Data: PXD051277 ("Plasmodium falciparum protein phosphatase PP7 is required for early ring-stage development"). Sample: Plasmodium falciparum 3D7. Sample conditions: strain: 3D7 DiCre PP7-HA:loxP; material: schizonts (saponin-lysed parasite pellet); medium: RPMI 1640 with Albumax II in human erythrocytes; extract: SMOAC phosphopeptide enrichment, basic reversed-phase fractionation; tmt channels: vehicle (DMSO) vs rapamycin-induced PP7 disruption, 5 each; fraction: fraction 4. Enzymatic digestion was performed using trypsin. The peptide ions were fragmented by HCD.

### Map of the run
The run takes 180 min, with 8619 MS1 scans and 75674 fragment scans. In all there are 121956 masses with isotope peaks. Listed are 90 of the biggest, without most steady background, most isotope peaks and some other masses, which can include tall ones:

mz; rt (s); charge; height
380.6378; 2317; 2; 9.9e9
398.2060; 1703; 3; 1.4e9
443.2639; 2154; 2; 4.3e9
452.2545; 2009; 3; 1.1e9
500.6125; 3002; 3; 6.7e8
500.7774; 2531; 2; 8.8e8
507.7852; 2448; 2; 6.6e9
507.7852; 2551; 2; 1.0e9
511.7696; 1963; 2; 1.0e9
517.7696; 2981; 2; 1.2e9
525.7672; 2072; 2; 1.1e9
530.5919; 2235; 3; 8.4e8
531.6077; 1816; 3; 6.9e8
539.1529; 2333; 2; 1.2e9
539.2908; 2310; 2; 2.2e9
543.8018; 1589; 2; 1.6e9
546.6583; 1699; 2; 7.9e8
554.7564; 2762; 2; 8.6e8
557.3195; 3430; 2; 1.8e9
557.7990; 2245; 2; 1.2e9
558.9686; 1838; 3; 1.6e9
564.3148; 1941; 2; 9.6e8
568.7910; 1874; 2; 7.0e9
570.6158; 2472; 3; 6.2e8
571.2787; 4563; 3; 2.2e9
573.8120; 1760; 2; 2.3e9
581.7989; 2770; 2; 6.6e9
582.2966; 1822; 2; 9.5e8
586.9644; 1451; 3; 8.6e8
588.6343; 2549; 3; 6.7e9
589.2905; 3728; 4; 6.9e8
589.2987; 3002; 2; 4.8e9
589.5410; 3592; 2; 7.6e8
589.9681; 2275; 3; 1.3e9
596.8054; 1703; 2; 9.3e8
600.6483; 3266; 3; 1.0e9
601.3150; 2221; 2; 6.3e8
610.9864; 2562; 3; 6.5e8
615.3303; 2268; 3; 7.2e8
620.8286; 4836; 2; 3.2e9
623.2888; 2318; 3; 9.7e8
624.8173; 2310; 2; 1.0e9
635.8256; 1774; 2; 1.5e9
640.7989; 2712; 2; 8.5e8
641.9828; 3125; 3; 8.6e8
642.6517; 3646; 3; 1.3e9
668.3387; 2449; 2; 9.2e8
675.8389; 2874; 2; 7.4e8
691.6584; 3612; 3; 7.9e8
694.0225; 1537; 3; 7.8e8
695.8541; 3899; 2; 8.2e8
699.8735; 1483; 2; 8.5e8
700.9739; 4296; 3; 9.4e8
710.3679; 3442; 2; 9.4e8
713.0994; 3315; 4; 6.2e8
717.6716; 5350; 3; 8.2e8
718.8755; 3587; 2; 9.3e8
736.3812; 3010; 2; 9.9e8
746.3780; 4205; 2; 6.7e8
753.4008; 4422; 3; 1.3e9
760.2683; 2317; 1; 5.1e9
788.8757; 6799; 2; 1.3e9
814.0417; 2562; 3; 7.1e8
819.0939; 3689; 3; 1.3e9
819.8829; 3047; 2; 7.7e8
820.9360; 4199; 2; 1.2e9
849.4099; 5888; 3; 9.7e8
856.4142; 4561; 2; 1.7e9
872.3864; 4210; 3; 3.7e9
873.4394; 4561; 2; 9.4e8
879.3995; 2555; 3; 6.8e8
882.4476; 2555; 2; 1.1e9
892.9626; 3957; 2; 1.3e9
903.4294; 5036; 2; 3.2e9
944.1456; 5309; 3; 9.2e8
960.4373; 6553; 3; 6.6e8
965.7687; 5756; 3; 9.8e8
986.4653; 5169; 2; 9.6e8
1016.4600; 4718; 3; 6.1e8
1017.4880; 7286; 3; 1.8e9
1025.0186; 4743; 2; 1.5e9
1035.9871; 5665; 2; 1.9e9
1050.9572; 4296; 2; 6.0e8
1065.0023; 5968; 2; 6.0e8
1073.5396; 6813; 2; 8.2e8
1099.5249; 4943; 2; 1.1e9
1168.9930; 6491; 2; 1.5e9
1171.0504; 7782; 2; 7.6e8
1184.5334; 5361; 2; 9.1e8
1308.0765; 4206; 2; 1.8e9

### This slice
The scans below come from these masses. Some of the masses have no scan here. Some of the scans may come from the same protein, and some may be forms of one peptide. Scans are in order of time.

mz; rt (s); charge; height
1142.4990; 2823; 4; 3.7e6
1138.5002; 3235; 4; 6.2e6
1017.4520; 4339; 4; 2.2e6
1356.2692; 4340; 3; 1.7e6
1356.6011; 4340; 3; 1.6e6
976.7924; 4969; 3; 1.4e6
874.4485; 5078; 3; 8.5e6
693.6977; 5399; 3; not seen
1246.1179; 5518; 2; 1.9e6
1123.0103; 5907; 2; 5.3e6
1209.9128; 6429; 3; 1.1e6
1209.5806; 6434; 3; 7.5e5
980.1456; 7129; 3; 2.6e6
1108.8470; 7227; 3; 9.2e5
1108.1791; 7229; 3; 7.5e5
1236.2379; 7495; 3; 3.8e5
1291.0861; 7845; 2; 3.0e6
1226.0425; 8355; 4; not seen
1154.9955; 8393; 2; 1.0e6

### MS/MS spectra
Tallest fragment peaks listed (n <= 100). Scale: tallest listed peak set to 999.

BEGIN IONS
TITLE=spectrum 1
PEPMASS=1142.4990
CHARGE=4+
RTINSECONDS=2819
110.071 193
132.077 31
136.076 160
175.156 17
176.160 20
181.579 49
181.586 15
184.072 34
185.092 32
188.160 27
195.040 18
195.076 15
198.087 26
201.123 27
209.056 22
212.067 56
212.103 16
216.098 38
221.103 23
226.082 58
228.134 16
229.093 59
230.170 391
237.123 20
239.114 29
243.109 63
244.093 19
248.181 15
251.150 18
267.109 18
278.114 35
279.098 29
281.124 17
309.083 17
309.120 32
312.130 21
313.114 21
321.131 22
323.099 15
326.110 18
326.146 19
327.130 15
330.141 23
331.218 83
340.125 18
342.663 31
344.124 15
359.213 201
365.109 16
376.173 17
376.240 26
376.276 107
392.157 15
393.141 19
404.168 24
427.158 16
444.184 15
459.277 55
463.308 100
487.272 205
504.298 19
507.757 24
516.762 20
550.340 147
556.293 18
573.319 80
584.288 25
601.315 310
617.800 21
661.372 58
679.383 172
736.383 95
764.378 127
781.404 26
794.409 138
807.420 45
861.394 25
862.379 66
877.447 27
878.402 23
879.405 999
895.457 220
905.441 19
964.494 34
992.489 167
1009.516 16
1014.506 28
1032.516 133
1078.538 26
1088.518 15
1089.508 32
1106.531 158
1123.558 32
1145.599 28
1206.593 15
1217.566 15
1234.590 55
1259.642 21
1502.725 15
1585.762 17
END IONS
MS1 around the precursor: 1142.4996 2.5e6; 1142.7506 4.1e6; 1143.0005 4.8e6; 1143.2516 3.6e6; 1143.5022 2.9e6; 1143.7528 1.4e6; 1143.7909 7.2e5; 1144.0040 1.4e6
Ranking: {"(tmt)-EQNYDINQTTNNNTYNNQTS(ph)NHM(ox)NENLHTDESSK(tmt)": 0.20, "(tmt)-EQNYDINQT(ph)TNNNTYNNQTSNHM(ox)NENLHTDESSK(tmt)": 0.20, "(tmt)-EQNYDINQTT(ph)NNNTYNNQTSNHM(ox)NENLHTDESSK(tmt)": 0.20, "(tmt)-EQNYDINQTTNNNT(ph)YNNQTSNHM(ox)NENLHTDESSK(tmt)": 0.15}
The site of the modification is ambiguous.
Protein: Uncharacterized protein PFD1115c (PFD1115c, Q8IFN0), if the peptide is right
Ions assigned for the leading candidate: 376.276 y1 | 463.308 y2 | 550.340 y3 | 679.383 y4 | 794.409 y5 | 895.457 y6 | 1032.516 y7 | 516.762 y7²⁺ | 1145.599 y8 | 1259.642 y9 | 1502.725 y11 | 359.213 b1 | 487.272 b2 | 601.315 b3 | 764.378 b4 | 879.405 b5 | 992.489 b6 | 1106.531 b7 | 1234.590 b8 | 661.372 y4-H2O | 877.447 y6-H2O | 1014.506 y7-H2O | 507.757 y7-H2O²⁺ | 1585.762 y12-CH4SO | 584.288 b3-NH3 | 861.394 b5-H2O | 862.379 b5-NH3 | 1088.518 b7-H2O | 1089.508 b7-NH3 | 1217.566 b8-NH3 | 331.218 a1 | 459.277 a2 | 573.319 a3 | 736.383 a4 | 964.494 a6 | 1078.538 a7 | 1206.593 a8 | 198.087 TN-H2O internal | 216.098 TN internal | 221.103 HT-H2O internal | 226.082 NE-H2O internal | 228.134 IN internal | 229.093 NN internal | 239.114 HT internal | 243.109 QN internal | 244.093 NE internal | 251.150 LH internal | 278.114 NY internal | 279.098 YD internal | 312.130 TNN-H2O internal | 330.141 TNN internal | 392.157 YNN internal | 393.141 NYD internal | 444.184 TNNN internal | 110.071 imm H | 136.076 imm Y | 230.170 tag ion

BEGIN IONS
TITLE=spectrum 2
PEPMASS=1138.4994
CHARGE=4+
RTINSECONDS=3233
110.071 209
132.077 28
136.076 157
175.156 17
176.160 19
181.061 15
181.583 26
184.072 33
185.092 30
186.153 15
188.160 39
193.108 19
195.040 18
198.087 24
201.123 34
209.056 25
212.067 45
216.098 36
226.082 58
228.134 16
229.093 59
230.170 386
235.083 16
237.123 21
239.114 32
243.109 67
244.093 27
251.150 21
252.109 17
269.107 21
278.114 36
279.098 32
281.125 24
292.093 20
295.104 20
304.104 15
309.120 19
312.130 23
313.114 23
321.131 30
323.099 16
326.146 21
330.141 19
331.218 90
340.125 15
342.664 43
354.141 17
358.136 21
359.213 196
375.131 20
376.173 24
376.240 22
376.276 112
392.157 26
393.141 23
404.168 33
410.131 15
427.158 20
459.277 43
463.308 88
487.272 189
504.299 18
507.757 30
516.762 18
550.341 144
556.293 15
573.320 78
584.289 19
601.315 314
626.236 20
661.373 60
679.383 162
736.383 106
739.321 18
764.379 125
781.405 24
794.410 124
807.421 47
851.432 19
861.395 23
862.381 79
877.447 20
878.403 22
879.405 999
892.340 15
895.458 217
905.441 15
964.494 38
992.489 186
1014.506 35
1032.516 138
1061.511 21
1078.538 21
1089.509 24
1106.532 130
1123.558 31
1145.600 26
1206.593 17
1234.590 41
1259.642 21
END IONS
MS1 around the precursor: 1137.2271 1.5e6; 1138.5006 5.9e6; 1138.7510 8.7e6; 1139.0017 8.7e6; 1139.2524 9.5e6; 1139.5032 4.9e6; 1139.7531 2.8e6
Ranking: {"(tmt)-EQNYDINQTTNNNTYNNQTS(ph)NHMNENLHTDESSK(tmt)": 0.20, "(tmt)-EQNYDINQT(ph)TNNNTYNNQTSNHMNENLHTDESSK(tmt)": 0.20, "(tmt)-EQNYDINQTT(ph)NNNTYNNQTSNHMNENLHTDESSK(tmt)": 0.15, "(tmt)-EQNYDINQTTNNNT(ph)YNNQTSNHMNENLHTDESSK(tmt)": 0.15}
The site of the modification is ambiguous.
Protein: Uncharacterized protein PFD1115c (PFD1115c, Q8IFN0), if the peptide is right
Ions assigned for the leading candidate: 376.276 y1 | 463.308 y2 | 550.341 y3 | 679.383 y4 | 794.410 y5 | 895.458 y6 | 1032.516 y7 | 516.762 y7²⁺ | 1145.600 y8 | 1259.642 y9 | 359.213 b1 | 487.272 b2 | 601.315 b3 | 764.379 b4 | 879.405 b5 | 992.489 b6 | 1106.532 b7 | 1234.590 b8 | 661.373 y4-H2O | 877.447 y6-H2O | 1014.506 y7-H2O | 507.757 y7-H2O²⁺ | 584.289 b3-NH3 | 861.395 b5-H2O | 862.381 b5-NH3 | 1089.509 b7-NH3 | 331.218 a1 | 459.277 a2 | 573.320 a3 | 736.383 a4 | 964.494 a6 | 1078.538 a7 | 1206.593 a8 | 198.087 TN-H2O internal | 216.098 TN internal | 226.082 NE-H2O internal | 228.134 IN internal | 229.093 NN internal | 239.114 HT internal | 243.109 QN internal | 244.093 NE internal | 251.150 LH internal | 252.109 NH internal | 269.107 HM internal | 278.114 NY internal | 279.098 YD internal | 312.130 TNN-H2O internal | 330.141 TNN internal | 340.125 NEN-H2O internal | 354.141 HTD internal | 358.136 NEN internal | 375.131 MNE internal | 392.157 YNN internal | 393.141 NYD internal | 110.071 imm H | 136.076 imm Y | 230.170 tag ion

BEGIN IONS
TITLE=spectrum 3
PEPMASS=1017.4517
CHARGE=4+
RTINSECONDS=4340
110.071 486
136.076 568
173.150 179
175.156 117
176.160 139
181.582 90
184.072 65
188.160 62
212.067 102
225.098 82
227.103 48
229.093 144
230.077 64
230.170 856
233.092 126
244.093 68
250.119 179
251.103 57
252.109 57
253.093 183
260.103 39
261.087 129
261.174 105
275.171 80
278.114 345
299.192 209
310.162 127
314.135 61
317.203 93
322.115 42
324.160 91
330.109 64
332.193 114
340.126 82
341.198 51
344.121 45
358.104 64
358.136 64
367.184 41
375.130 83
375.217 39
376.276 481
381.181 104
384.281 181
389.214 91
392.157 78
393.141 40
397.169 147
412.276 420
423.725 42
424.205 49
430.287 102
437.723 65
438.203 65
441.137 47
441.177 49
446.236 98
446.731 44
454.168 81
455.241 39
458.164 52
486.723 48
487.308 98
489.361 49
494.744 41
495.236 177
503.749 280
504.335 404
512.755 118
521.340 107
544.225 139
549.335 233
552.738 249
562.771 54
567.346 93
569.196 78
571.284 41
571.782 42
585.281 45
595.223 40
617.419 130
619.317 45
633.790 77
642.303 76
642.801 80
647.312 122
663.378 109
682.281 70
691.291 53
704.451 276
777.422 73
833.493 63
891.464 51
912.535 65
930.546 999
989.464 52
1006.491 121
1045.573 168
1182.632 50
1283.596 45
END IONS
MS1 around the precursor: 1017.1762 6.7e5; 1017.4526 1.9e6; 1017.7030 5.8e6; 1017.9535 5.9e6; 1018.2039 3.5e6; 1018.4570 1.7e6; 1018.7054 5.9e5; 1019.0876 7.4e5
Ranking: {"(tmt)-S(ph)IHNNNDYNYNYNYNNELDNSHDPESIQK(tmt)": 0.99}
Protein: ES2 protein, putative (PF3D7_1110900, Q8IIQ3)
Ions assigned: 376.276 y1 | 504.335 y2 | 617.419 y3 | 704.451 y4 | 833.493 y5 | 930.546 y6 | 1045.573 y7 | 1182.632 y8 | 397.169 b1 | 647.312 b3 | 324.160 b3²⁺ | 381.181 b4²⁺ | 438.203 b5²⁺ | 552.738 b7²⁺ | 691.291 b9²⁺ | 487.308 y2-NH3 | 912.535 y6-H2O | 412.276 b2-H3PO4 | 549.335 b3-H3PO4 | 275.171 b3-H3PO4²⁺ | 663.378 b4-H3PO4 | 332.193 b4-H3PO4²⁺ | 777.422 b5-H3PO4 | 389.214 b5-H3PO4²⁺ | 891.464 b6-H3PO4 | 446.236 b6-H3PO4²⁺ | 1006.491 b7-H3PO4 | 503.749 b7-H3PO4²⁺ | 544.225 b7-NH3²⁺ | 585.281 b8-H3PO4²⁺ | 1283.596 b9-H3PO4 | 642.303 b9-H3PO4²⁺ | 682.281 b9-H2O²⁺ | 619.317 a3 | 225.098 SH internal | 227.103 PE internal | 229.093 NN internal | 230.077 ND internal | 244.093 NE internal | 250.119 YN-CO internal | 252.109 HN internal | 253.093 HD internal | 278.114 YN internal | 314.135 PES internal | 322.115 SHD-H2O internal | 340.126 SHD internal | 344.121 NND internal | 358.136 NNE internal | 392.157 NYN internal | 393.141 NDY internal | 441.177 YNY internal | 454.168 DNSH internal | 458.164 NNND internal | 110.071 imm H | 136.076 imm Y | 230.170 tag ion | 642.801 b9-H3PO4²⁺ isotope

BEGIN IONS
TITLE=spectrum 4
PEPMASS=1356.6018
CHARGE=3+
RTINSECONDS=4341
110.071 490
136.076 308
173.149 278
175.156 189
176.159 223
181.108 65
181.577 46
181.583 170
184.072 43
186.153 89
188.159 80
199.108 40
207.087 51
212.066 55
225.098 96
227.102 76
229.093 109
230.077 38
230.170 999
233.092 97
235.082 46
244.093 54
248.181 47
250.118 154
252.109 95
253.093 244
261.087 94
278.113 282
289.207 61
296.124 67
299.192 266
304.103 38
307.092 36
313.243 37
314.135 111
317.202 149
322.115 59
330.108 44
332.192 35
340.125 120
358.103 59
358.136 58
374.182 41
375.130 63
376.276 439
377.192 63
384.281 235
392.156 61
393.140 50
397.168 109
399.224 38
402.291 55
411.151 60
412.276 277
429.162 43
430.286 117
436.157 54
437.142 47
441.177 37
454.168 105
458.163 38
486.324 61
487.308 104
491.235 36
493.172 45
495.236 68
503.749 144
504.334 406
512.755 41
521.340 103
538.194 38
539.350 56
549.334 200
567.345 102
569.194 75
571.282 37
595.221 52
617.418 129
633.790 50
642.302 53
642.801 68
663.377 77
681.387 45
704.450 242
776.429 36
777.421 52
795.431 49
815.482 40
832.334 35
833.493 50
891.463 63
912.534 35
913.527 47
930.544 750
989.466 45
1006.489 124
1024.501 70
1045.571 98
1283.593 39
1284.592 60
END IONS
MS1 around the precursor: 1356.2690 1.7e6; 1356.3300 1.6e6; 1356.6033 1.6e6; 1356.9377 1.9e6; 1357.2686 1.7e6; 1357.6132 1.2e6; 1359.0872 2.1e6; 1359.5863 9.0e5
Ranking: {"(tmt)-S(ph)IHNNNDYNYNYNYNNELDNSHDPESIQK(tmt) as its M+1 isotope": 0.80, "(tmt)-SIHNNNDYNYNYNYNNELDNS(ph)HDPESIQK(tmt) as its M+1 isotope": 0.05}
The site of the modification is ambiguous.
Protein: ES2 protein, putative (PF3D7_1110900, Q8IIQ3)
Ions assigned for the leading candidate: 376.276 y1 | 504.334 y2 | 617.418 y3 | 704.450 y4 | 833.493 y5 | 930.544 y6 | 1045.571 y7 | 397.168 b1 | 486.324 y2-H2O | 487.308 y2-NH3 | 815.482 y5-H2O | 912.534 y6-H2O | 913.527 y6-NH3 | 412.276 b2-H3PO4 | 549.334 b3-H3PO4 | 663.377 b4-H3PO4 | 332.192 b4-H3PO4²⁺ | 777.421 b5-H3PO4 | 891.463 b6-H3PO4 | 1006.489 b7-H3PO4 | 503.749 b7-H3PO4²⁺ | 1283.593 b9-H3PO4 | 642.302 b9-H3PO4²⁺ | 296.124 PES-H2O internal | 314.135 PES internal | 322.115 SHD-H2O internal | 340.125 SHD internal | 358.136 NNE internal | 392.156 NYN internal | 393.140 NDY internal | 429.162 DPES internal | 441.177 YNY internal | 454.168 DNSH internal | 458.163 NNND internal | 110.071 imm H | 136.076 imm Y | 230.170 tag ion | 642.801 b9-H3PO4²⁺ isotope | 1284.592 b9-H3PO4 isotope

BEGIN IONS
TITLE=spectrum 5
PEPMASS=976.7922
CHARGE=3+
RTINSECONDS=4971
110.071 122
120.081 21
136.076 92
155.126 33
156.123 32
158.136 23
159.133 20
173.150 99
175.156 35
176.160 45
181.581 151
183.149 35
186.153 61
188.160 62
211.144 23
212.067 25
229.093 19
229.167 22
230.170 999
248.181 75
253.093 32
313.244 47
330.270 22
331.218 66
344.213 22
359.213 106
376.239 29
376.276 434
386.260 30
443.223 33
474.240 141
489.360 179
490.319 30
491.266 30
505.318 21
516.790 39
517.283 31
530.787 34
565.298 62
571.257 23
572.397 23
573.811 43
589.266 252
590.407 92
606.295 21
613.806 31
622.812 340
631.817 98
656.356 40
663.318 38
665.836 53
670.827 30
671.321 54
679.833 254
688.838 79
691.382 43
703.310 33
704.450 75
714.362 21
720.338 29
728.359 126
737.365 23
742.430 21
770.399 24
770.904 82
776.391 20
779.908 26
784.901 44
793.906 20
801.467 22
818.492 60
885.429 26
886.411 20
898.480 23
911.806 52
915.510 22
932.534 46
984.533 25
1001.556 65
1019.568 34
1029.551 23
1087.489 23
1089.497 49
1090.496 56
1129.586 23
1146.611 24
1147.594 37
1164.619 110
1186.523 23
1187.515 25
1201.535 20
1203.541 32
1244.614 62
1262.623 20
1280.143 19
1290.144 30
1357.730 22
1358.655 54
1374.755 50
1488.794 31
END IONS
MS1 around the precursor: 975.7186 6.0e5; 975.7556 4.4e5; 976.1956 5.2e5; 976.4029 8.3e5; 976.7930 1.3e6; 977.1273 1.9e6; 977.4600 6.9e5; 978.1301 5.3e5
Ranking: {"(tmt)-EDDNK(tmt)S(ph)DNPLYS(ph)NNNTLK(tmt)": 0.98}
Protein: Uncharacterized protein PFD1115c (PFD1115c, Q8IFN0)
Ions assigned: 376.276 y1 | 489.360 y2 | 590.407 y3 | 704.450 y4 | 818.492 y5 | 932.534 y6 | 359.213 b1 | 474.240 b2 | 589.266 b3 | 703.310 b4 | 530.787 b5²⁺ | 572.397 y3-H2O | 344.213 y4-NH3²⁺ | 801.467 y5-NH3 | 915.510 y6-NH3 | 1001.556 y7-H3PO4 | 1164.619 y8-H3PO4 | 1374.755 y10-H3PO4 | 1488.794 y11-H3PO4 | 571.257 b3-H2O | 1129.586 b6-H3PO4 | 565.298 b6-H3PO4²⁺ | 1244.614 b7-H3PO4 | 622.812 b7-H3PO4²⁺ | 1358.655 b8-H3PO4 | 679.833 b8-H3PO4²⁺ | 728.359 b9-H3PO4²⁺ | 784.901 b10-H3PO4²⁺ | 331.218 a1 | 183.149 PL-CO internal | 211.144 PL internal | 229.093 NN internal | 443.223 NNTL internal | 136.076 imm Y | 230.170 tag ion

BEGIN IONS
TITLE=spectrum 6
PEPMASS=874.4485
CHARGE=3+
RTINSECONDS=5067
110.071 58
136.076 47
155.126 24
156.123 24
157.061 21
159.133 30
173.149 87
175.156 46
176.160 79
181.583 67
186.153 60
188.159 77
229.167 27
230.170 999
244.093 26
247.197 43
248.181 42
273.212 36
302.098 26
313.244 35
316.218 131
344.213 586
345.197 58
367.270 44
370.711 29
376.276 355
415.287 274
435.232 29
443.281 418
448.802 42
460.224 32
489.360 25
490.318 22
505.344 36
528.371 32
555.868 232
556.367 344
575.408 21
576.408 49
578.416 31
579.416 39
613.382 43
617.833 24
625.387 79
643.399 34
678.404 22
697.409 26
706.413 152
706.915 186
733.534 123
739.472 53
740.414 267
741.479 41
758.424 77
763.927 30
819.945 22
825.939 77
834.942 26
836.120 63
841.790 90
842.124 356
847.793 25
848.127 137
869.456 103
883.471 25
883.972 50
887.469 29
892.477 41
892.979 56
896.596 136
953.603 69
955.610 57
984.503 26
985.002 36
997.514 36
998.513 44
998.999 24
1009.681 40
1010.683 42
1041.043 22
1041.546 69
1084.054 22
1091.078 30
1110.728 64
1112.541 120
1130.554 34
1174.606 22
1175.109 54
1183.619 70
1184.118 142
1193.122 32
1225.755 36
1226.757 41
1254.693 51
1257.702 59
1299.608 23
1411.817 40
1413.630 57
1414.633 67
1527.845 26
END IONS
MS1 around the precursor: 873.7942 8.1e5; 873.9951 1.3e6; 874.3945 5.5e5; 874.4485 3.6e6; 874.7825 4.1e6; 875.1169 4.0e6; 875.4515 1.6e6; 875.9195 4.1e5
Ranking: {"(tmt)-NVIS(ph)DEQDGEDTLYK(tmt)K(tmt)": 0.99}
Protein: Uncharacterized protein PFD1115c (PFD1115c, Q8IFN0)
Ions assigned: 376.276 y1 | 733.534 y2 | 367.270 y2²⁺ | 896.596 y3 | 448.802 y3²⁺ | 1009.681 y4 | 505.344 y4²⁺ | 1110.728 y5 | 555.868 y5²⁺ | 1225.755 y6 | 613.382 y6²⁺ | 1411.817 y8 | 706.413 y8²⁺ | 763.927 y9²⁺ | 892.477 y11²⁺ | 344.213 b1 | 443.281 b2 | 556.367 b3 | 697.409 y8-H2O²⁺ | 883.471 y11-H2O²⁺ | 883.972 y11-NH3²⁺ | 984.503 y13-H3PO4²⁺ | 1041.043 y14-H3PO4²⁺ | 1130.554 y15-H2O²⁺ | 625.387 b4-H3PO4 | 740.414 b5-H3PO4 | 869.456 b6-H3PO4 | 997.514 b7-H3PO4 | 1112.541 b8-H3PO4 | 1413.630 b11-H3PO4 | 316.218 a1 | 415.287 a2 | 528.371 a3 | 841.790 parent-H3PO4³⁺ | 244.093 QD internal | 302.098 DGE internal | 136.076 imm Y | 230.170 tag ion | 706.915 y8²⁺ isotope | 892.979 y11²⁺ isotope | 985.002 y13-H3PO4²⁺ isotope | 998.513 b7-H3PO4 isotope | 1010.683 y4 isotope | 1226.757 y6 isotope | 1414.633 b11-H3PO4 isotope

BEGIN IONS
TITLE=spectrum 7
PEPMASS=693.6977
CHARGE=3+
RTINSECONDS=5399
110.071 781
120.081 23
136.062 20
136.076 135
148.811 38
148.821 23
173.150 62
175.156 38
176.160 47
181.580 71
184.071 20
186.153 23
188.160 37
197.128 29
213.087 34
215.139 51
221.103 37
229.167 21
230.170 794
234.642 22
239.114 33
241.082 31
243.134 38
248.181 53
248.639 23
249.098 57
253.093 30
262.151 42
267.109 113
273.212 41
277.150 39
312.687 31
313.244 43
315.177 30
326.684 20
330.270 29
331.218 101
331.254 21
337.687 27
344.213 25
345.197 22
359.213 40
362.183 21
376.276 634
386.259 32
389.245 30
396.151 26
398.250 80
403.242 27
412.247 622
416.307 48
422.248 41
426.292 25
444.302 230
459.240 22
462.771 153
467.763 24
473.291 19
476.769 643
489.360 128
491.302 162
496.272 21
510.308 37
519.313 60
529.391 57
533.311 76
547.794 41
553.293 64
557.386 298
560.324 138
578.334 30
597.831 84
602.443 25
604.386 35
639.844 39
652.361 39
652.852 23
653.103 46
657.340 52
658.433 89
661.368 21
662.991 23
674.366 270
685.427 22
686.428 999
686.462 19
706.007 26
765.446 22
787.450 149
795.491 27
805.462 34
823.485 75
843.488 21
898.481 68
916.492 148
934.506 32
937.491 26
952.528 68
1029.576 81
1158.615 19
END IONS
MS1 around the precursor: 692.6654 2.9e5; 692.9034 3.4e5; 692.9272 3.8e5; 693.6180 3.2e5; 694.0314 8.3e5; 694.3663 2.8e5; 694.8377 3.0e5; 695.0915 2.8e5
Ranking: {"(tmt)-TIIEHEIELNS(ph)DK(tmt)": 0.99}
Protein: Uncharacterized protein PFD1115c (PFD1115c, Q8IFN0)
Ions assigned: 376.276 y1 | 491.302 y2 | 331.218 b1 | 444.302 b2 | 557.386 b3 | 686.428 b4 | 823.485 b5 | 412.247 b5²⁺ | 952.528 b6 | 476.769 b6²⁺ | 533.311 b7²⁺ | 597.831 b8²⁺ | 473.291 y2-H2O | 560.324 y3-H3PO4 | 674.366 y4-H3PO4 | 337.687 y4-H3PO4²⁺ | 787.450 y5-H3PO4 | 916.492 y6-H3PO4 | 1029.576 y7-H3PO4 | 1158.615 y8-H3PO4 | 426.292 b2-H2O | 403.242 b5-H2O²⁺ | 467.763 b6-H2O²⁺ | 416.307 a2 | 529.391 a3 | 658.433 a4 | 795.491 a5 | 215.139 IE-CO internal | 239.114 EH-CO internal | 243.134 IE internal | 249.098 EH-H2O internal | 267.109 EH internal | 396.151 EHE internal | 110.071 imm H | 230.170 tag ion

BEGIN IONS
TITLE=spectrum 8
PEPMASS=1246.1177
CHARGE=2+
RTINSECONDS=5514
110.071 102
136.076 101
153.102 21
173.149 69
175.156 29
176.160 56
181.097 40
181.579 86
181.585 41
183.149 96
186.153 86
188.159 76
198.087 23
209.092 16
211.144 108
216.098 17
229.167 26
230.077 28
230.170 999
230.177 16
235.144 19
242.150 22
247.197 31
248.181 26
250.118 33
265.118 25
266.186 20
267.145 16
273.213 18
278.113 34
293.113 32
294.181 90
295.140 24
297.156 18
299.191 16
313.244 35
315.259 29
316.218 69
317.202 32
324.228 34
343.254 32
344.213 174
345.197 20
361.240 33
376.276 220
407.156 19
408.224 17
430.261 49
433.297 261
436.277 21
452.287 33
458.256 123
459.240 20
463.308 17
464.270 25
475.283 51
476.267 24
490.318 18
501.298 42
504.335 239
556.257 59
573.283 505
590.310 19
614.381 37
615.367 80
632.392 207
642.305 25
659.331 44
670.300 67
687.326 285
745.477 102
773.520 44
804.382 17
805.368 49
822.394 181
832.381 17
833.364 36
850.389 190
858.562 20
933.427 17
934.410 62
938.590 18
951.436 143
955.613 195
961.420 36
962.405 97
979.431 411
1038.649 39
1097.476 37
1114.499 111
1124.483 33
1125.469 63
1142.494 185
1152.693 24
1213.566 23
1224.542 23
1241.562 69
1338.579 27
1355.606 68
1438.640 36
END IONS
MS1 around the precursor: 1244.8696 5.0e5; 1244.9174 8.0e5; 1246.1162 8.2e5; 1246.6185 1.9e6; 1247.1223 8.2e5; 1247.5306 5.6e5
Ranking: {"(tmt)-NNDNYEYVNT(ph)PLIQAGK(tmt)": 0.99}
Protein: ES2 protein, putative (PF3D7_1110900, Q8IIQ3)
Ions assigned: 376.276 y1 | 433.297 y2 | 504.335 y3 | 632.392 y4 | 745.477 y5 | 858.562 y6 | 955.613 y7 | 344.213 b1 | 458.256 b2 | 573.283 b3 | 687.326 b4 | 850.389 b5 | 979.431 b6 | 1142.494 b7 | 1241.562 b8 | 1355.606 b9 | 614.381 y4-H2O | 615.367 y4-NH3 | 938.590 y7-NH3 | 1038.649 y8-H3PO4 | 1152.693 y9-H3PO4 | 556.257 b3-NH3 | 670.300 b4-NH3 | 832.381 b5-H2O | 833.364 b5-NH3 | 961.420 b6-H2O | 962.405 b6-NH3 | 1124.483 b7-H2O | 1125.469 b7-NH3 | 1224.542 b8-NH3 | 1338.579 b9-NH3 | 1438.640 b10-H3PO4 | 316.218 a1 | 430.261 a2 | 659.331 a4 | 822.394 a5 | 951.436 a6 | 1114.499 a7 | 1213.566 a8 | 183.149 PL-CO internal | 211.144 PL internal | 230.077 ND internal | 242.150 IQ internal | 250.118 NY-CO internal | 265.118 YE-CO internal | 278.113 NY internal | 293.113 YE internal | 324.228 PLI internal | 407.156 NYE internal | 452.287 PLIQ internal | 136.076 imm Y | 230.170 tag ion

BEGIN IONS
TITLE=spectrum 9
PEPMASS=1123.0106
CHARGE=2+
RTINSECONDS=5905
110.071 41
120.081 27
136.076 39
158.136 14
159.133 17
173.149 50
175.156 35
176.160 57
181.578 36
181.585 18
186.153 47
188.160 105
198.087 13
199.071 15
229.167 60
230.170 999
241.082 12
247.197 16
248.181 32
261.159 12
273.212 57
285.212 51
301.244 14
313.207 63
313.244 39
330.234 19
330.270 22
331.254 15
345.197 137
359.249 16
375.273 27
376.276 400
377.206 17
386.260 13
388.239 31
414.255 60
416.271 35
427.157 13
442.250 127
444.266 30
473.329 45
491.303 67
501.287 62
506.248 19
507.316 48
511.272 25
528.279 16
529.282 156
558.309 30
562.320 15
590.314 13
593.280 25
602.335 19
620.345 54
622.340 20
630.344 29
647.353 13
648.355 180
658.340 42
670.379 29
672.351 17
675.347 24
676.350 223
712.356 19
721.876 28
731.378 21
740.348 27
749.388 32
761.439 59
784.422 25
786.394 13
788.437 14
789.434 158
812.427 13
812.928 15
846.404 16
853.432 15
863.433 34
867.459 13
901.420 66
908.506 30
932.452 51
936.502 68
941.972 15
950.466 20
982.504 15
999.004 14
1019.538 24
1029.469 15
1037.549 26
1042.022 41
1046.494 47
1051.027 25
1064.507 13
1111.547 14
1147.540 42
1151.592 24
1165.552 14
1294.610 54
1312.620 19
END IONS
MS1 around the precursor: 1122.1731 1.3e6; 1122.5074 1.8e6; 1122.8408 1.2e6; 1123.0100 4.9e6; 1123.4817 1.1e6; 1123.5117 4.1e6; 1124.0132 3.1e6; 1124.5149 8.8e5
Ranking: {"(tmt)-M(ox)ESFIFT(ph)NSNEEDK(tmt)": 0.70, "(tmt)-M(ox)ESFIFTNS(ph)NEEDK(tmt)": 0.25}
The site of the modification is ambiguous.
Protein: Uncharacterized protein PFD1115c (PFD1115c, Q8IFN0)
Ions assigned for the leading candidate: 376.276 y1 | 491.303 y2 | 620.345 y3 | 749.388 y4 | 863.433 y5 | 950.466 y6 | 1064.507 y7 | 377.206 b1 | 506.248 b2 | 593.280 b3 | 740.348 b4 | 853.432 b5 | 359.249 y1-NH3 | 602.335 y3-H2O | 731.378 y4-H2O | 846.404 y5-NH3 | 932.452 y6-H2O | 1046.494 y7-H2O | 1147.540 y8-H3PO4 | 1294.610 y9-H3PO4 | 442.250 b2-CH4SO | 529.282 b3-CH4SO | 676.350 b4-CH4SO | 789.434 b5-CH4SO | 936.502 b6-CH4SO | 712.356 a4 | 120.081 imm F | 230.170 tag ion

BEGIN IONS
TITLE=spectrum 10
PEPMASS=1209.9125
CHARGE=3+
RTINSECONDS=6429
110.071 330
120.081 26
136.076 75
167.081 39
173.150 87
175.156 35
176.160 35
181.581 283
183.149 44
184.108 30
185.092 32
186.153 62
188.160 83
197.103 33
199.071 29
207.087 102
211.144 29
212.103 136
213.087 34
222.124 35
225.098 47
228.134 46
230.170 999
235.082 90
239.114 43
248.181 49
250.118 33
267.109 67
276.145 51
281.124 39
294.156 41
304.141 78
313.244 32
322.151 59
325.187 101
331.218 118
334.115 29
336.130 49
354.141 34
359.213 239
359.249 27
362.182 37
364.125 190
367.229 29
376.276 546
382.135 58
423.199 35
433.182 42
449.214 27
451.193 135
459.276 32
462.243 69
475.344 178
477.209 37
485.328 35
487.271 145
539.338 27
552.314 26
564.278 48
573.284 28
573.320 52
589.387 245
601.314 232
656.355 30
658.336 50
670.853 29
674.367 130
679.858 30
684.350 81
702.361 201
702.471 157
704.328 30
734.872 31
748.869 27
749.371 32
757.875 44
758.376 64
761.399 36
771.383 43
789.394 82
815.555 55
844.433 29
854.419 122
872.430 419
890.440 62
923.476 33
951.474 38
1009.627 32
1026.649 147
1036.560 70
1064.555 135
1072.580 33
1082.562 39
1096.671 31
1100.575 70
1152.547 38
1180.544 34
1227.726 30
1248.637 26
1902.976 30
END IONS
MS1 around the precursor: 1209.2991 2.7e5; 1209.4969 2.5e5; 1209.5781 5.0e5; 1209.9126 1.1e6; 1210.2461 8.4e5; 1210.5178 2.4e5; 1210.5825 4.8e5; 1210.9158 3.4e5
Ranking: {"(tmt)-EQNTSTPLPS(ph)HEIQTES(ph)MNSPNLLNVK(tmt) as its M+1 isotope": 0.30, "(tmt)-EQNTSTPLPS(ph)HEIQT(ph)ESMNSPNLLNVK(tmt) as its M+1 isotope": 0.25, "(tmt)-EQNTSTPLPSHEIQT(ph)ES(ph)MNSPNLLNVK(tmt) as its M+1 isotope": 0.15, "(tmt)-EQNTSTPLPS(ph)HEIQTESMNS(ph)PNLLNVK(tmt) as its M+1 isotope": 0.10}
The site of the modification is ambiguous.
Protein: Uncharacterized protein PFD1115c (PFD1115c, Q8IFN0), if the peptide is right
Ions assigned for the leading candidate: 376.276 y1 | 475.344 y2 | 589.387 y3 | 702.471 y4 | 815.555 y5 | 1026.649 y7 | 1227.726 y9 | 359.213 b1 | 487.271 b2 | 601.314 b3 | 702.361 b4 | 789.394 b5 | 890.440 b6 | 1100.575 b8 | 359.249 y1-NH3 | 1009.627 y7-NH3 | 684.350 b4-H2O | 771.383 b5-H2O | 872.430 b6-H2O | 1082.562 b8-H2O | 331.218 a1 | 459.276 a2 | 573.320 a3 | 674.367 a4 | 761.399 a5 | 1072.580 a8 | 167.081 SP-H2O internal | 183.149 PL-CO internal | 184.108 PN-CO internal | 185.092 SP internal | 211.144 PL internal | 212.103 PN internal | 228.134 NL internal | 239.114 HE-CO internal | 267.109 HE internal | 325.187 PNL internal | 552.314 PNLLN internal | 110.071 imm H | 230.170 tag ion

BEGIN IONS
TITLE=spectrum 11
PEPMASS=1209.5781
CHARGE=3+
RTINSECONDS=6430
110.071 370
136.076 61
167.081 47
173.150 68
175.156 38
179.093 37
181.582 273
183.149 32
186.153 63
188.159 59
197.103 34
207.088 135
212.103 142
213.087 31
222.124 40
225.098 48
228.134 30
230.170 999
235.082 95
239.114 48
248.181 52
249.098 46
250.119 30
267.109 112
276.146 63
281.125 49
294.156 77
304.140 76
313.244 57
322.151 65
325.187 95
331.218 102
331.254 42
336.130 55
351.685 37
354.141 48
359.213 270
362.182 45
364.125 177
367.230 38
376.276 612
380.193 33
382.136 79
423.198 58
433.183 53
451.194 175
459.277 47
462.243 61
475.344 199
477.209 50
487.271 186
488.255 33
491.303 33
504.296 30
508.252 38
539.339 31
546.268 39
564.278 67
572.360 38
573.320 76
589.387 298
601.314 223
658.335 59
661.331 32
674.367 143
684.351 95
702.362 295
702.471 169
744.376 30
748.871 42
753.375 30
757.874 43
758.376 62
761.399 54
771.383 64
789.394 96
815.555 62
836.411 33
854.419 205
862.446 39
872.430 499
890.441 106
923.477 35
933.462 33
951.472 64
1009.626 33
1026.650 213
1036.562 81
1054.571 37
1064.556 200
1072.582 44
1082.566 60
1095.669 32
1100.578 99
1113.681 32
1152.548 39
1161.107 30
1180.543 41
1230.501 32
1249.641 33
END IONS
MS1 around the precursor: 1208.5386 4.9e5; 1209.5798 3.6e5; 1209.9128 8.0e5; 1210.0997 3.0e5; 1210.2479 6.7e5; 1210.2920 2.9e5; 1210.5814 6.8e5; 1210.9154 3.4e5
Ranking: {"(tmt)-EQNTSTPLPS(ph)HEIQTES(ph)MNSPNLLNVK(tmt)": 0.25, "(tmt)-EQNTSTPLPS(ph)HEIQT(ph)ESMNSPNLLNVK(tmt)": 0.15, "(tmt)-EQNTSTPLPSHEIQT(ph)ES(ph)MNSPNLLNVK(tmt)": 0.10, "(tmt)-EQNTSTPLPS(ph)HEIQTESMNS(ph)PNLLNVK(tmt)": 0.10}
The site of the modification is ambiguous.
Protein: Uncharacterized protein PFD1115c (PFD1115c, Q8IFN0), if the peptide is right
Ions assigned for the leading candidate: 376.276 y1 | 475.344 y2 | 589.387 y3 | 702.471 y4 | 815.555 y5 | 1026.650 y7 | 1113.681 y8 | 359.213 b1 | 487.271 b2 | 601.314 b3 | 702.362 b4 | 789.394 b5 | 890.441 b6 | 1100.578 b8 | 572.360 y3-NH3 | 1009.626 y7-NH3 | 1095.669 y8-H2O | 933.462 y14-H2O²⁺ | 684.351 b4-H2O | 771.383 b5-H2O | 872.430 b6-H2O | 1082.566 b8-H2O | 331.218 a1 | 459.277 a2 | 573.320 a3 | 674.367 a4 | 761.399 a5 | 862.446 a6 | 1072.582 a8 | 212.103 PN internal | 228.134 NL internal | 239.114 HE-CO internal | 249.098 HE-H2O internal | 267.109 HE internal | 325.187 PNL internal | 362.182 HEI-H2O internal | 380.193 HEI internal | 508.252 HEIQ internal | 110.071 imm H | 230.170 tag ion

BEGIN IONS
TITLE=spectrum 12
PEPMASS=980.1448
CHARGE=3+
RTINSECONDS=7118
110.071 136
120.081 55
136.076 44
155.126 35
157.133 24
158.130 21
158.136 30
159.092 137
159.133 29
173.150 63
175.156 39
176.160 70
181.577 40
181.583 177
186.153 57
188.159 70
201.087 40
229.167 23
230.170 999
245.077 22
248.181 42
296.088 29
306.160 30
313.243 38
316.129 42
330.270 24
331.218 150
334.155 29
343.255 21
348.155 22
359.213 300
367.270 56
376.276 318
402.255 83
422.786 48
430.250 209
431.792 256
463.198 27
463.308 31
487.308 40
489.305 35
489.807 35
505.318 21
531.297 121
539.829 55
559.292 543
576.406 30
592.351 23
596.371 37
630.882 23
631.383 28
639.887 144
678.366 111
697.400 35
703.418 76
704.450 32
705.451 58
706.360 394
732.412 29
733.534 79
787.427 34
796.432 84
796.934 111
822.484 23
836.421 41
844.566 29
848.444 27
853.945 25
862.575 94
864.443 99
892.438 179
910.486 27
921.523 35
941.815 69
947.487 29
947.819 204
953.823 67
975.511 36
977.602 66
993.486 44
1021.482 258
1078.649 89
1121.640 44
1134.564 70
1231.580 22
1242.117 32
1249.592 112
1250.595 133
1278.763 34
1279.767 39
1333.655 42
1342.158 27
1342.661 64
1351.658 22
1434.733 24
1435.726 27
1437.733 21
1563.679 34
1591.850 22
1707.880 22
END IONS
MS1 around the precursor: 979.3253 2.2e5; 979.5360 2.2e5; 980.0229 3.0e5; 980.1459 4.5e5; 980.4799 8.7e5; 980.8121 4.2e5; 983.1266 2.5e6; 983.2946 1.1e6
Ranking: {"(tmt)-EAEFWELDES(ph)DSLTDEK(tmt)K(tmt)": 0.98}
Protein: Uncharacterized protein PFD1115c (PFD1115c, Q8IFN0)
Ions assigned: 376.276 y1 | 733.534 y2 | 367.270 y2²⁺ | 862.575 y3 | 431.792 y3²⁺ | 977.602 y4 | 489.305 y4²⁺ | 1078.649 y5 | 539.829 y5²⁺ | 596.371 y6²⁺ | 1278.763 y7 | 639.887 y7²⁺ | 697.400 y8²⁺ | 359.213 b1 | 430.250 b2 | 559.292 b3 | 706.360 b4 | 892.438 b5 | 1021.482 b6 | 1134.564 b7 | 1249.592 b8 | 844.566 y3-H2O | 422.786 y3-H2O²⁺ | 630.882 y7-H2O²⁺ | 1591.850 y10-H3PO4 | 796.432 y10-H3PO4²⁺ | 836.421 y10-H2O²⁺ | 853.945 y11-H3PO4²⁺ | 910.486 y12-H3PO4²⁺ | 1231.580 b8-H2O | 331.218 a1 | 402.255 a2 | 531.297 a3 | 678.366 a4 | 864.443 a5 | 993.486 a6 | 947.487 parent-H3PO4³⁺ | 201.087 AE internal | 245.077 DE internal | 306.160 FW-CO internal | 316.129 WE internal | 334.155 FW internal | 348.155 AEF internal | 463.198 EFW internal | 487.308 EK(tmt) internal | 120.081 imm F | 159.092 imm W | 230.170 tag ion | 489.807 y4²⁺ isotope | 631.383 y7-H2O²⁺ isotope | 796.934 y10-H3PO4²⁺ isotope | 1250.595 b8 isotope | 1279.767 y7 isotope

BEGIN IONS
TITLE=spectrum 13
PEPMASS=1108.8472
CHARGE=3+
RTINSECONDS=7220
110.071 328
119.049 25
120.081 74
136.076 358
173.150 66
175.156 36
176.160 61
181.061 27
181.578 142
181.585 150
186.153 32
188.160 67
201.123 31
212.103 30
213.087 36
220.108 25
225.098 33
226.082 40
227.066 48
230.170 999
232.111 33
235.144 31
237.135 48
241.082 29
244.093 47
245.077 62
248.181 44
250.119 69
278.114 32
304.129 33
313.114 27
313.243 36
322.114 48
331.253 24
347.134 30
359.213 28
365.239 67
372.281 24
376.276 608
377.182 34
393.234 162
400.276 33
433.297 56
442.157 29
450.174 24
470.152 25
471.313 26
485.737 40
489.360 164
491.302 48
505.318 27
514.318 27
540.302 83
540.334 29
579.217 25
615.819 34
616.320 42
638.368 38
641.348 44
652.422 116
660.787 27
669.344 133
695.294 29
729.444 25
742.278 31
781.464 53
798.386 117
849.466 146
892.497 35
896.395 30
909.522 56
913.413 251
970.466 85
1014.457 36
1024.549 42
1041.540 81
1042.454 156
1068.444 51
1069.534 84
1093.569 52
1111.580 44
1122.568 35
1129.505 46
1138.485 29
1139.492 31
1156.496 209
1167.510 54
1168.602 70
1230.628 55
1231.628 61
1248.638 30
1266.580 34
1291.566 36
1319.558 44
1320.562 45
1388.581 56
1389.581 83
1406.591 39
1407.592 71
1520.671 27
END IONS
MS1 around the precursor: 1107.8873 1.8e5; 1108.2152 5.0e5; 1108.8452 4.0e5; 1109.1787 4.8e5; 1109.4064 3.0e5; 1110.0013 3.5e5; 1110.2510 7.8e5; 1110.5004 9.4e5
Ranking: {"(tmt)-YFEEDENYSLVNY(ph)VHSDQEYIK(tmt) as its M+2 isotope": 0.75, "(tmt)-YFEEDENYSLVNYVHS(ph)DQEYIK(tmt) as its M+2 isotope": 0.15, "(tmt)-YFEEDENYS(ph)LVNYVHSDQEYIK(tmt) as its M+2 isotope": 0.05}
The site of the modification is ambiguous.
Protein: ES2 protein, putative (PF3D7_1110900, Q8IIQ3)
Ions assigned for the leading candidate: 376.276 y1 | 489.360 y2 | 652.422 y3 | 781.464 y4 | 909.522 y5 | 1024.549 y6 | 1111.580 y7 | 1248.638 y8 | 393.234 b1 | 540.302 b2 | 669.344 b3 | 798.386 b4 | 913.413 b5 | 1042.454 b6 | 1156.496 b7 | 1319.558 b8 | 1406.591 b9 | 892.497 y5-NH3 | 1093.569 y7-H2O | 1230.628 y8-H2O | 615.819 y8-H2O²⁺ | 1138.485 b7-H2O | 1388.581 b9-H2O | 365.239 a1 | 641.348 a3 | 1014.457 a6 | 1291.566 a8 | 201.123 SL internal | 225.098 HS internal | 226.082 EN-H2O internal | 227.066 ED-H2O internal | 237.135 VH internal | 244.093 EN internal | 245.077 ED internal | 250.119 NY-CO internal | 278.114 NY internal | 110.071 imm H | 120.081 imm F | 136.076 imm Y | 230.170 tag ion | 616.320 y8-H2O²⁺ isotope | 1139.492 b7-H2O isotope | 1231.628 y8-H2O isotope | 1320.562 b8 isotope | 1389.581 b9-H2O isotope | 1407.592 b9 isotope

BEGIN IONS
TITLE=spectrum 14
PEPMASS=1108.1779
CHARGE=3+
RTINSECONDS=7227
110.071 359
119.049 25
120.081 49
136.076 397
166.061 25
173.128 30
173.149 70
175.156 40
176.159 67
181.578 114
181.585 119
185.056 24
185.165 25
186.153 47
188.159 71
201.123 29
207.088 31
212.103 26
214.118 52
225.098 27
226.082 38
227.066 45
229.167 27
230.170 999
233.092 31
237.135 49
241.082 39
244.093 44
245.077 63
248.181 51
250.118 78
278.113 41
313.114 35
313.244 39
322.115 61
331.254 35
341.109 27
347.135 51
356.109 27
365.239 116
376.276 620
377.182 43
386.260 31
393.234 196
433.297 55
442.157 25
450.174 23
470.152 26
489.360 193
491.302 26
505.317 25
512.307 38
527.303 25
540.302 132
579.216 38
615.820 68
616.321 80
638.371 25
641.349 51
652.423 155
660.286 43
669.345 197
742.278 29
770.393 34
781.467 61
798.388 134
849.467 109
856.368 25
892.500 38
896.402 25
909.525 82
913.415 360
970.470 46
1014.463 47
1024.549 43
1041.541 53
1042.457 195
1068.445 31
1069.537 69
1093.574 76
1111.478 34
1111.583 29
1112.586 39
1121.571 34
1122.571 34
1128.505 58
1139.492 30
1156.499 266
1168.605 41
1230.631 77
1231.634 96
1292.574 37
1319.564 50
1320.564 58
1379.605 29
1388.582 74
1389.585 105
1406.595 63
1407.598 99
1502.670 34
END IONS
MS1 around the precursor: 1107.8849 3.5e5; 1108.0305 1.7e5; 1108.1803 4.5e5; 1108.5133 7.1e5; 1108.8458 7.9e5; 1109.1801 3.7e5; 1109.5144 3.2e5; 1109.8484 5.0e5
Ranking: {"(tmt)-YFEEDENYSLVNYVHS(ph)DQEYIK(tmt)": 0.90, "(tmt)-YFEEDENYSLVNY(ph)VHSDQEYIK(tmt)": 0.10}
The site of the modification is ambiguous.
Protein: ES2 protein, putative (PF3D7_1110900, Q8IIQ3)
Ions assigned for the leading candidate: 376.276 y1 | 489.360 y2 | 652.423 y3 | 781.467 y4 | 909.525 y5 | 1024.549 y6 | 393.234 b1 | 540.302 b2 | 669.345 b3 | 798.388 b4 | 913.415 b5 | 1042.457 b6 | 1156.499 b7 | 1319.564 b8 | 1406.595 b9 | 892.500 y5-NH3 | 1093.574 y7-H3PO4 | 1230.631 y8-H3PO4 | 615.820 y8-H3PO4²⁺ | 1388.582 b9-H2O | 365.239 a1 | 512.307 a2 | 641.349 a3 | 770.393 a4 | 1014.463 a6 | 1128.505 a7 | 173.128 SL-CO internal | 201.123 SL internal | 214.118 VN internal | 226.082 EN-H2O internal | 227.066 ED-H2O internal | 237.135 VH internal | 244.093 EN internal | 245.077 ED internal | 250.118 NY-CO internal | 278.113 NY internal | 377.182 VNY internal | 110.071 imm H | 120.081 imm F | 136.076 imm Y | 230.170 tag ion | 616.321 y8-H3PO4²⁺ isotope | 1231.634 y8-H3PO4 isotope | 1320.564 b8 isotope | 1389.585 b9-H2O isotope | 1407.598 b9 isotope

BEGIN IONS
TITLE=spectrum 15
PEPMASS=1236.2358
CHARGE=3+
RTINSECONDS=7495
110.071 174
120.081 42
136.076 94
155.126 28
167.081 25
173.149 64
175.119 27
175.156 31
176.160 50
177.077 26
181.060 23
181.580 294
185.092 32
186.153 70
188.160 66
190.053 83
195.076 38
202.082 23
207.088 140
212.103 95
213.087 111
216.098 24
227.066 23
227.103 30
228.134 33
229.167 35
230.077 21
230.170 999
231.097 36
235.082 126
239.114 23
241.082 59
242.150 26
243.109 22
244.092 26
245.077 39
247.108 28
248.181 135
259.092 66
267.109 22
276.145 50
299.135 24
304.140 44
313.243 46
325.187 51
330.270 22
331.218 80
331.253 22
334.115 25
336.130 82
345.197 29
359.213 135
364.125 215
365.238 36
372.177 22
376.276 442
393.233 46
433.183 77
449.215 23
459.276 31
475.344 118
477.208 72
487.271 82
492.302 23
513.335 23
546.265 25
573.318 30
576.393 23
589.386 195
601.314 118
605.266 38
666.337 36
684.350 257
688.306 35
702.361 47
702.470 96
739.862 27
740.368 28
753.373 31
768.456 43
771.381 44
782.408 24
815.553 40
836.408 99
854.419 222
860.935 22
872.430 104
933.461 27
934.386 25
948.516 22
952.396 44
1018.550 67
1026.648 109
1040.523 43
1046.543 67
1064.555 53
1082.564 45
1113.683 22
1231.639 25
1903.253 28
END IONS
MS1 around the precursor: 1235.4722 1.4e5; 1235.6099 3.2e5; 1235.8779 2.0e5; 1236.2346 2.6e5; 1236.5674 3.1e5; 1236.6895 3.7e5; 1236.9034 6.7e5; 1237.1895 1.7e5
Ranking: {"(tmt)-EQNTST(ph)PLPS(ph)HEIQTES(ph)MNSPNLLNVK(tmt)": 0.15, "(tmt)-EQNTS(ph)TPLPS(ph)HEIQTES(ph)MNSPNLLNVK(tmt)": 0.10, "(tmt)-EQNTST(ph)PLPSHEIQT(ph)ES(ph)MNSPNLLNVK(tmt)": 0.10, "(tmt)-EQNTST(ph)PLPS(ph)HEIQT(ph)ESMNSPNLLNVK(tmt)": 0.10}
The site of the modification is ambiguous.
Protein: Uncharacterized protein PFD1115c (PFD1115c, Q8IFN0), if the peptide is right
Ions assigned for the leading candidate: 376.276 y1 | 475.344 y2 | 589.386 y3 | 702.470 y4 | 815.553 y5 | 1026.648 y7 | 1113.683 y8 | 359.213 b1 | 487.271 b2 | 601.314 b3 | 702.361 b4 | 933.461 y14-H2O²⁺ | 684.350 b4-H2O | 771.381 b5-H2O | 872.430 b6-H3PO4 | 952.396 b6-H2O | 1082.564 b8-H3PO4 | 331.218 a1 | 459.276 a2 | 573.318 a3 | 299.135 NSP internal | 325.187 PNL internal | 110.071 imm H | 230.170 tag ion

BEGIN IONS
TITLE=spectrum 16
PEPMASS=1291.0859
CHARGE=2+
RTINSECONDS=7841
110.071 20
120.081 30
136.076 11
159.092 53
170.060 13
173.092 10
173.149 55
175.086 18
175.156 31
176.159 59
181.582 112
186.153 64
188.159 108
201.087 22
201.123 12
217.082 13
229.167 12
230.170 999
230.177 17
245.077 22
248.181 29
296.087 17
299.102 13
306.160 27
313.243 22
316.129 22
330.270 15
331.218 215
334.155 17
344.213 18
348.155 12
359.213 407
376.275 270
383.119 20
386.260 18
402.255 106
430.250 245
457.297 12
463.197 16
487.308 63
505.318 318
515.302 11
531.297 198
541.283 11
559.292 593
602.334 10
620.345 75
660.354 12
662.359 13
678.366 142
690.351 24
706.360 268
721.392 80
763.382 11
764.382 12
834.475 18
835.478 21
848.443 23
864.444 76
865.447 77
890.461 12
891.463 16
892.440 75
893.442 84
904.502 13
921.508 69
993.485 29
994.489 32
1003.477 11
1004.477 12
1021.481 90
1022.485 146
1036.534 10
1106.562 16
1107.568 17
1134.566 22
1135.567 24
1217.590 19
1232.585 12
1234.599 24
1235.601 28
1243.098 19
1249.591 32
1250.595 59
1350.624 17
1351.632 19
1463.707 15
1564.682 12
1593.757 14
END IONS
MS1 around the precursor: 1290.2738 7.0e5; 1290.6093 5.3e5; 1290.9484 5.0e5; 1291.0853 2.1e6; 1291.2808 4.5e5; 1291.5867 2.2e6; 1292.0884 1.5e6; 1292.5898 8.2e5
Compared with scan 12, this peptide measures about 357.26 Da lighter. Shared peaks include that scan's b2, b3, b4, b5, b6, b7, b8 and y1. Moved by the same mass: scan 12's y3 to 505.318 (y2 here), y4 to 620.345 (y3 here), y5 to 721.392 (y4 here), y7 to 921.508 (y6 here).
Ranking: {"(tmt)-EAEFWELDES(ph)DSLTDEK(tmt)": 0.99}
Protein: Uncharacterized protein PFD1115c (PFD1115c, Q8IFN0)
Ions assigned: 376.275 y1 | 505.318 y2 | 620.345 y3 | 721.392 y4 | 834.475 y5 | 921.508 y6 | 1036.534 y7 | 359.213 b1 | 430.250 b2 | 559.292 b3 | 706.360 b4 | 892.440 b5 | 1021.481 b6 | 1134.566 b7 | 1249.591 b8 | 487.308 y2-H2O | 602.334 y3-H2O | 1234.599 y9-H3PO4 | 541.283 b3-H2O | 1003.477 b6-H2O | 331.218 a1 | 402.255 a2 | 531.297 a3 | 678.366 a4 | 864.444 a5 | 993.485 a6 | 173.092 AE-CO internal | 201.087 AE internal | 201.123 SL internal | 217.082 TD internal | 245.077 DE internal | 306.160 FW-CO internal | 316.129 WE internal | 334.155 FW internal | 348.155 AEF internal | 463.197 EFW internal | 120.081 imm F | 159.092 imm W | 230.170 tag ion | 865.447 a5 isotope | 893.442 b5 isotope | 994.489 a6 isotope | 1004.477 b6-H2O isotope | 1135.567 b7 isotope | 1235.601 y9-H3PO4 isotope

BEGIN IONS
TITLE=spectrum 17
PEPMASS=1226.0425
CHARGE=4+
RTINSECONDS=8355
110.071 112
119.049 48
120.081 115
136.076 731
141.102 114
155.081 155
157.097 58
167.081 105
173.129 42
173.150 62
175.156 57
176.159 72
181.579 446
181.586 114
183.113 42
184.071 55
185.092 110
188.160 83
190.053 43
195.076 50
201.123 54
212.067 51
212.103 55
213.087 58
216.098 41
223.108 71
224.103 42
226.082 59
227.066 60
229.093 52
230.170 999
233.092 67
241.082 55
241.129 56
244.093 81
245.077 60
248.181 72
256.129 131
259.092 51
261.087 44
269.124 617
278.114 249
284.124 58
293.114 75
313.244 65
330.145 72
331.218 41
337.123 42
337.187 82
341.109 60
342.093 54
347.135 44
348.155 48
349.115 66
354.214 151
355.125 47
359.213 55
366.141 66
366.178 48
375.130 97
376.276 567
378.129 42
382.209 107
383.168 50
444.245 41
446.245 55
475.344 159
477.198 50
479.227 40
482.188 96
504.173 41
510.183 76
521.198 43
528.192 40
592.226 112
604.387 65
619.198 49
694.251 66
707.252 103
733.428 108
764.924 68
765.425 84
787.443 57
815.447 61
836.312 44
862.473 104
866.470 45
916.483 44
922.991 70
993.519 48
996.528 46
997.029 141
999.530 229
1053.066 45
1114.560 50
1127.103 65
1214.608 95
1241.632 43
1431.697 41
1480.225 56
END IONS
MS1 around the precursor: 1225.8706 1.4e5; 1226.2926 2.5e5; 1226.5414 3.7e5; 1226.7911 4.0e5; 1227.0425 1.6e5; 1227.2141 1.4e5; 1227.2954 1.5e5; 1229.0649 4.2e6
Ranking: {"(ac)-MYNNEDDS(ph)VEENPGNLPSYEDDFLFNTTGK(tmt)DHEEEVK(tmt)": 0.45, "(ac)-MYNNEDDSVEENPGNLPSY(ph)EDDFLFNTTGK(tmt)DHEEEVK(tmt)": 0.25, "(ac)-MYNNEDDSVEENPGNLPS(ph)YEDDFLFNTTGK(tmt)DHEEEVK(tmt)": 0.20}
The site of the modification is ambiguous.
Protein: Uncharacterized protein (PF3D7_1331200, A0A5K1K984)
Ions assigned for the leading candidate: 376.276 y1 | 475.344 y2 | 604.387 y3 | 733.428 y4 | 862.473 y5 | 999.530 y6 | 1114.560 y7 | 764.924 y9²⁺ | 815.447 y10²⁺ | 922.991 y12²⁺ | 996.528 y13²⁺ | 1053.066 y14²⁺ | 1241.632 y17²⁺ | 337.123 b2 | 694.251 b5 | 269.124 NPG internal | 330.145 PSY-H2O internal | 348.155 PSY internal | 378.129 DDF internal | 382.209 PGNL internal | 383.168 NPGN internal | 477.198 PSYE internal | 521.198 YNNE internal | 592.226 PSYED internal | 707.252 PSYEDD internal | 110.071 imm H | 120.081 imm F | 136.076 imm Y | 230.170 tag ion | 765.425 y9²⁺ isotope

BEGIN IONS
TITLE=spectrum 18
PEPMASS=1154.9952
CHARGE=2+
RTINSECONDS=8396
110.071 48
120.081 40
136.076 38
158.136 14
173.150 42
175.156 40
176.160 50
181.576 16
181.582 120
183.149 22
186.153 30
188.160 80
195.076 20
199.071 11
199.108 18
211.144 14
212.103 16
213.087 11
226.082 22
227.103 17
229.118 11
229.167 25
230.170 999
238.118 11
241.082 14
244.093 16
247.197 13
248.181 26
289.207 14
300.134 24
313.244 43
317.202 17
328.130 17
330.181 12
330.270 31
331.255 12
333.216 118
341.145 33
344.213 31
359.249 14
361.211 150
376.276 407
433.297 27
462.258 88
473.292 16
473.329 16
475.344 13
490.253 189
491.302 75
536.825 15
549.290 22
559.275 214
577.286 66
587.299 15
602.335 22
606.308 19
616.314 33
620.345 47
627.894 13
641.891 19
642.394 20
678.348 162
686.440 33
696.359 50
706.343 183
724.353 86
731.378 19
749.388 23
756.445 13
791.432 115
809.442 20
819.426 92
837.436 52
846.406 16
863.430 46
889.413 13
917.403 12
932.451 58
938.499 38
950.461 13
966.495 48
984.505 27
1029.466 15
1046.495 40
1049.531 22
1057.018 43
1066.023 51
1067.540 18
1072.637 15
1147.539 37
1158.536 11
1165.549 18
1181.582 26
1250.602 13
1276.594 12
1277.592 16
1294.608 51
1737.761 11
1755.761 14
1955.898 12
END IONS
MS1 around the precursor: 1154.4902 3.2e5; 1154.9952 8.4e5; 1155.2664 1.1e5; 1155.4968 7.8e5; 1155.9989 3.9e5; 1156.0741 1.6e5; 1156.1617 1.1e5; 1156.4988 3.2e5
Ranking: {"(tmt)-MES(ph)FIFTNS(ph)NEEDK(tmt)": 0.90, "(tmt)-MESFIFT(ph)NS(ph)NEEDK(tmt)": 0.05}
The site of the modification is ambiguous.
Protein: Uncharacterized protein PFD1115c (PFD1115c, Q8IFN0)
Ions assigned for the leading candidate: 376.276 y1 | 491.302 y2 | 620.345 y3 | 749.388 y4 | 863.430 y5 | 361.211 b1 | 490.253 b2 | 917.403 b5 | 359.249 y1-NH3 | 473.292 y2-H2O | 602.335 y3-H2O | 731.378 y4-H2O | 846.406 y5-NH3 | 932.451 y6-H3PO4 | 1046.495 y7-H3PO4 | 1147.539 y8-H3PO4 | 1294.608 y9-H3PO4 | 559.275 b3-H3PO4 | 706.343 b4-H3PO4 | 819.426 b5-H3PO4 | 966.495 b6-H3PO4 | 1067.540 b7-H3PO4 | 1181.582 b8-H3PO4 | 333.216 a1 | 462.258 a2 | 889.413 a5 | 120.081 imm F | 230.170 tag ion

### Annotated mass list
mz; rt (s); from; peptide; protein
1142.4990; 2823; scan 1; (tmt)-EQNYDINQTTNNNTYNNQTS(ph)NHM(ox)NENLHTDESSK(tmt) (only a guess); PFD1115c, if the peptide is right
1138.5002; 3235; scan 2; (tmt)-EQNYDINQTTNNNTYNNQTS(ph)NHMNENLHTDESSK(tmt) (only a guess); PFD1115c, if the peptide is right
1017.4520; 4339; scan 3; (tmt)-S(ph)IHNNNDYNYNYNYNNELDNSHDPESIQK(tmt); ES2 protein, putative (Q8IIQ3)
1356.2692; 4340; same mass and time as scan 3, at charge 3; (tmt)-S(ph)IHNNNDYNYNYNYNNELDNSHDPESIQK(tmt); ES2 protein, putative (Q8IIQ3)
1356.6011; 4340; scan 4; (tmt)-S(ph)IHNNNDYNYNYNYNNELDNSHDPESIQK(tmt) as its M+1 isotope (site uncertain); ES2 protein, putative (Q8IIQ3)
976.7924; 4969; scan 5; (tmt)-EDDNK(tmt)S(ph)DNPLYS(ph)NNNTLK(tmt); PFD1115c
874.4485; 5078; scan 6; (tmt)-NVIS(ph)DEQDGEDTLYK(tmt)K(tmt); PFD1115c
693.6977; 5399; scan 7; (tmt)-TIIEHEIELNS(ph)DK(tmt); PFD1115c
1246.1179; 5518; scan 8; (tmt)-NNDNYEYVNT(ph)PLIQAGK(tmt); ES2 protein, putative (Q8IIQ3)
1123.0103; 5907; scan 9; (tmt)-M(ox)ESFIFT(ph)NSNEEDK(tmt) (site uncertain); PFD1115c
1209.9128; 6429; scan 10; (tmt)-EQNTSTPLPS(ph)HEIQTES(ph)MNSPNLLNVK(tmt) as its M+1 isotope (only a guess); PFD1115c, if the peptide is right
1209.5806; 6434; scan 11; (tmt)-EQNTSTPLPS(ph)HEIQTES(ph)MNSPNLLNVK(tmt) (only a guess); PFD1115c, if the peptide is right
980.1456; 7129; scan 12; (tmt)-EAEFWELDES(ph)DSLTDEK(tmt)K(tmt); PFD1115c
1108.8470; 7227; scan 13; (tmt)-YFEEDENYSLVNY(ph)VHSDQEYIK(tmt) as its M+2 isotope (site uncertain); ES2 protein, putative (Q8IIQ3)
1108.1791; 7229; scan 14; (tmt)-YFEEDENYSLVNYVHS(ph)DQEYIK(tmt) (site uncertain); ES2 protein, putative (Q8IIQ3)
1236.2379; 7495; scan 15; (tmt)-EQNTST(ph)PLPS(ph)HEIQTES(ph)MNSPNLLNVK(tmt) (only a guess); PFD1115c, if the peptide is right
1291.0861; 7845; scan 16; (tmt)-EAEFWELDES(ph)DSLTDEK(tmt); PFD1115c
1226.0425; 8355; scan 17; (ac)-MYNNEDDS(ph)VEENPGNLPSYEDDFLFNTTGK(tmt)DHEEEVK(tmt) (site uncertain); Uncharacterized protein (A0A5K1K984)
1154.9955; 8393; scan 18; (tmt)-MES(ph)FIFTNS(ph)NEEDK(tmt) (site uncertain); PFD1115c

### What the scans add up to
- Scans 3, 4, 8, 13 and 14: 3 peptides of ES2 protein, putative (PF3D7_1110900, Q8IIQ3). These scans cover residues 227-248, 420-436 and 466-494 of its 579 residues.
- Scans 5, 6, 7, 9, 12, 16 and 18: 6 peptides of Uncharacterized protein PFD1115c (PFD1115c, Q8IFN0). These scans cover residues 339-352, 369-386, 647-659, 674-689 and 1424-1441 of its 1612 residues. Scans 1, 2, 10, 11 and 15 may belong here too.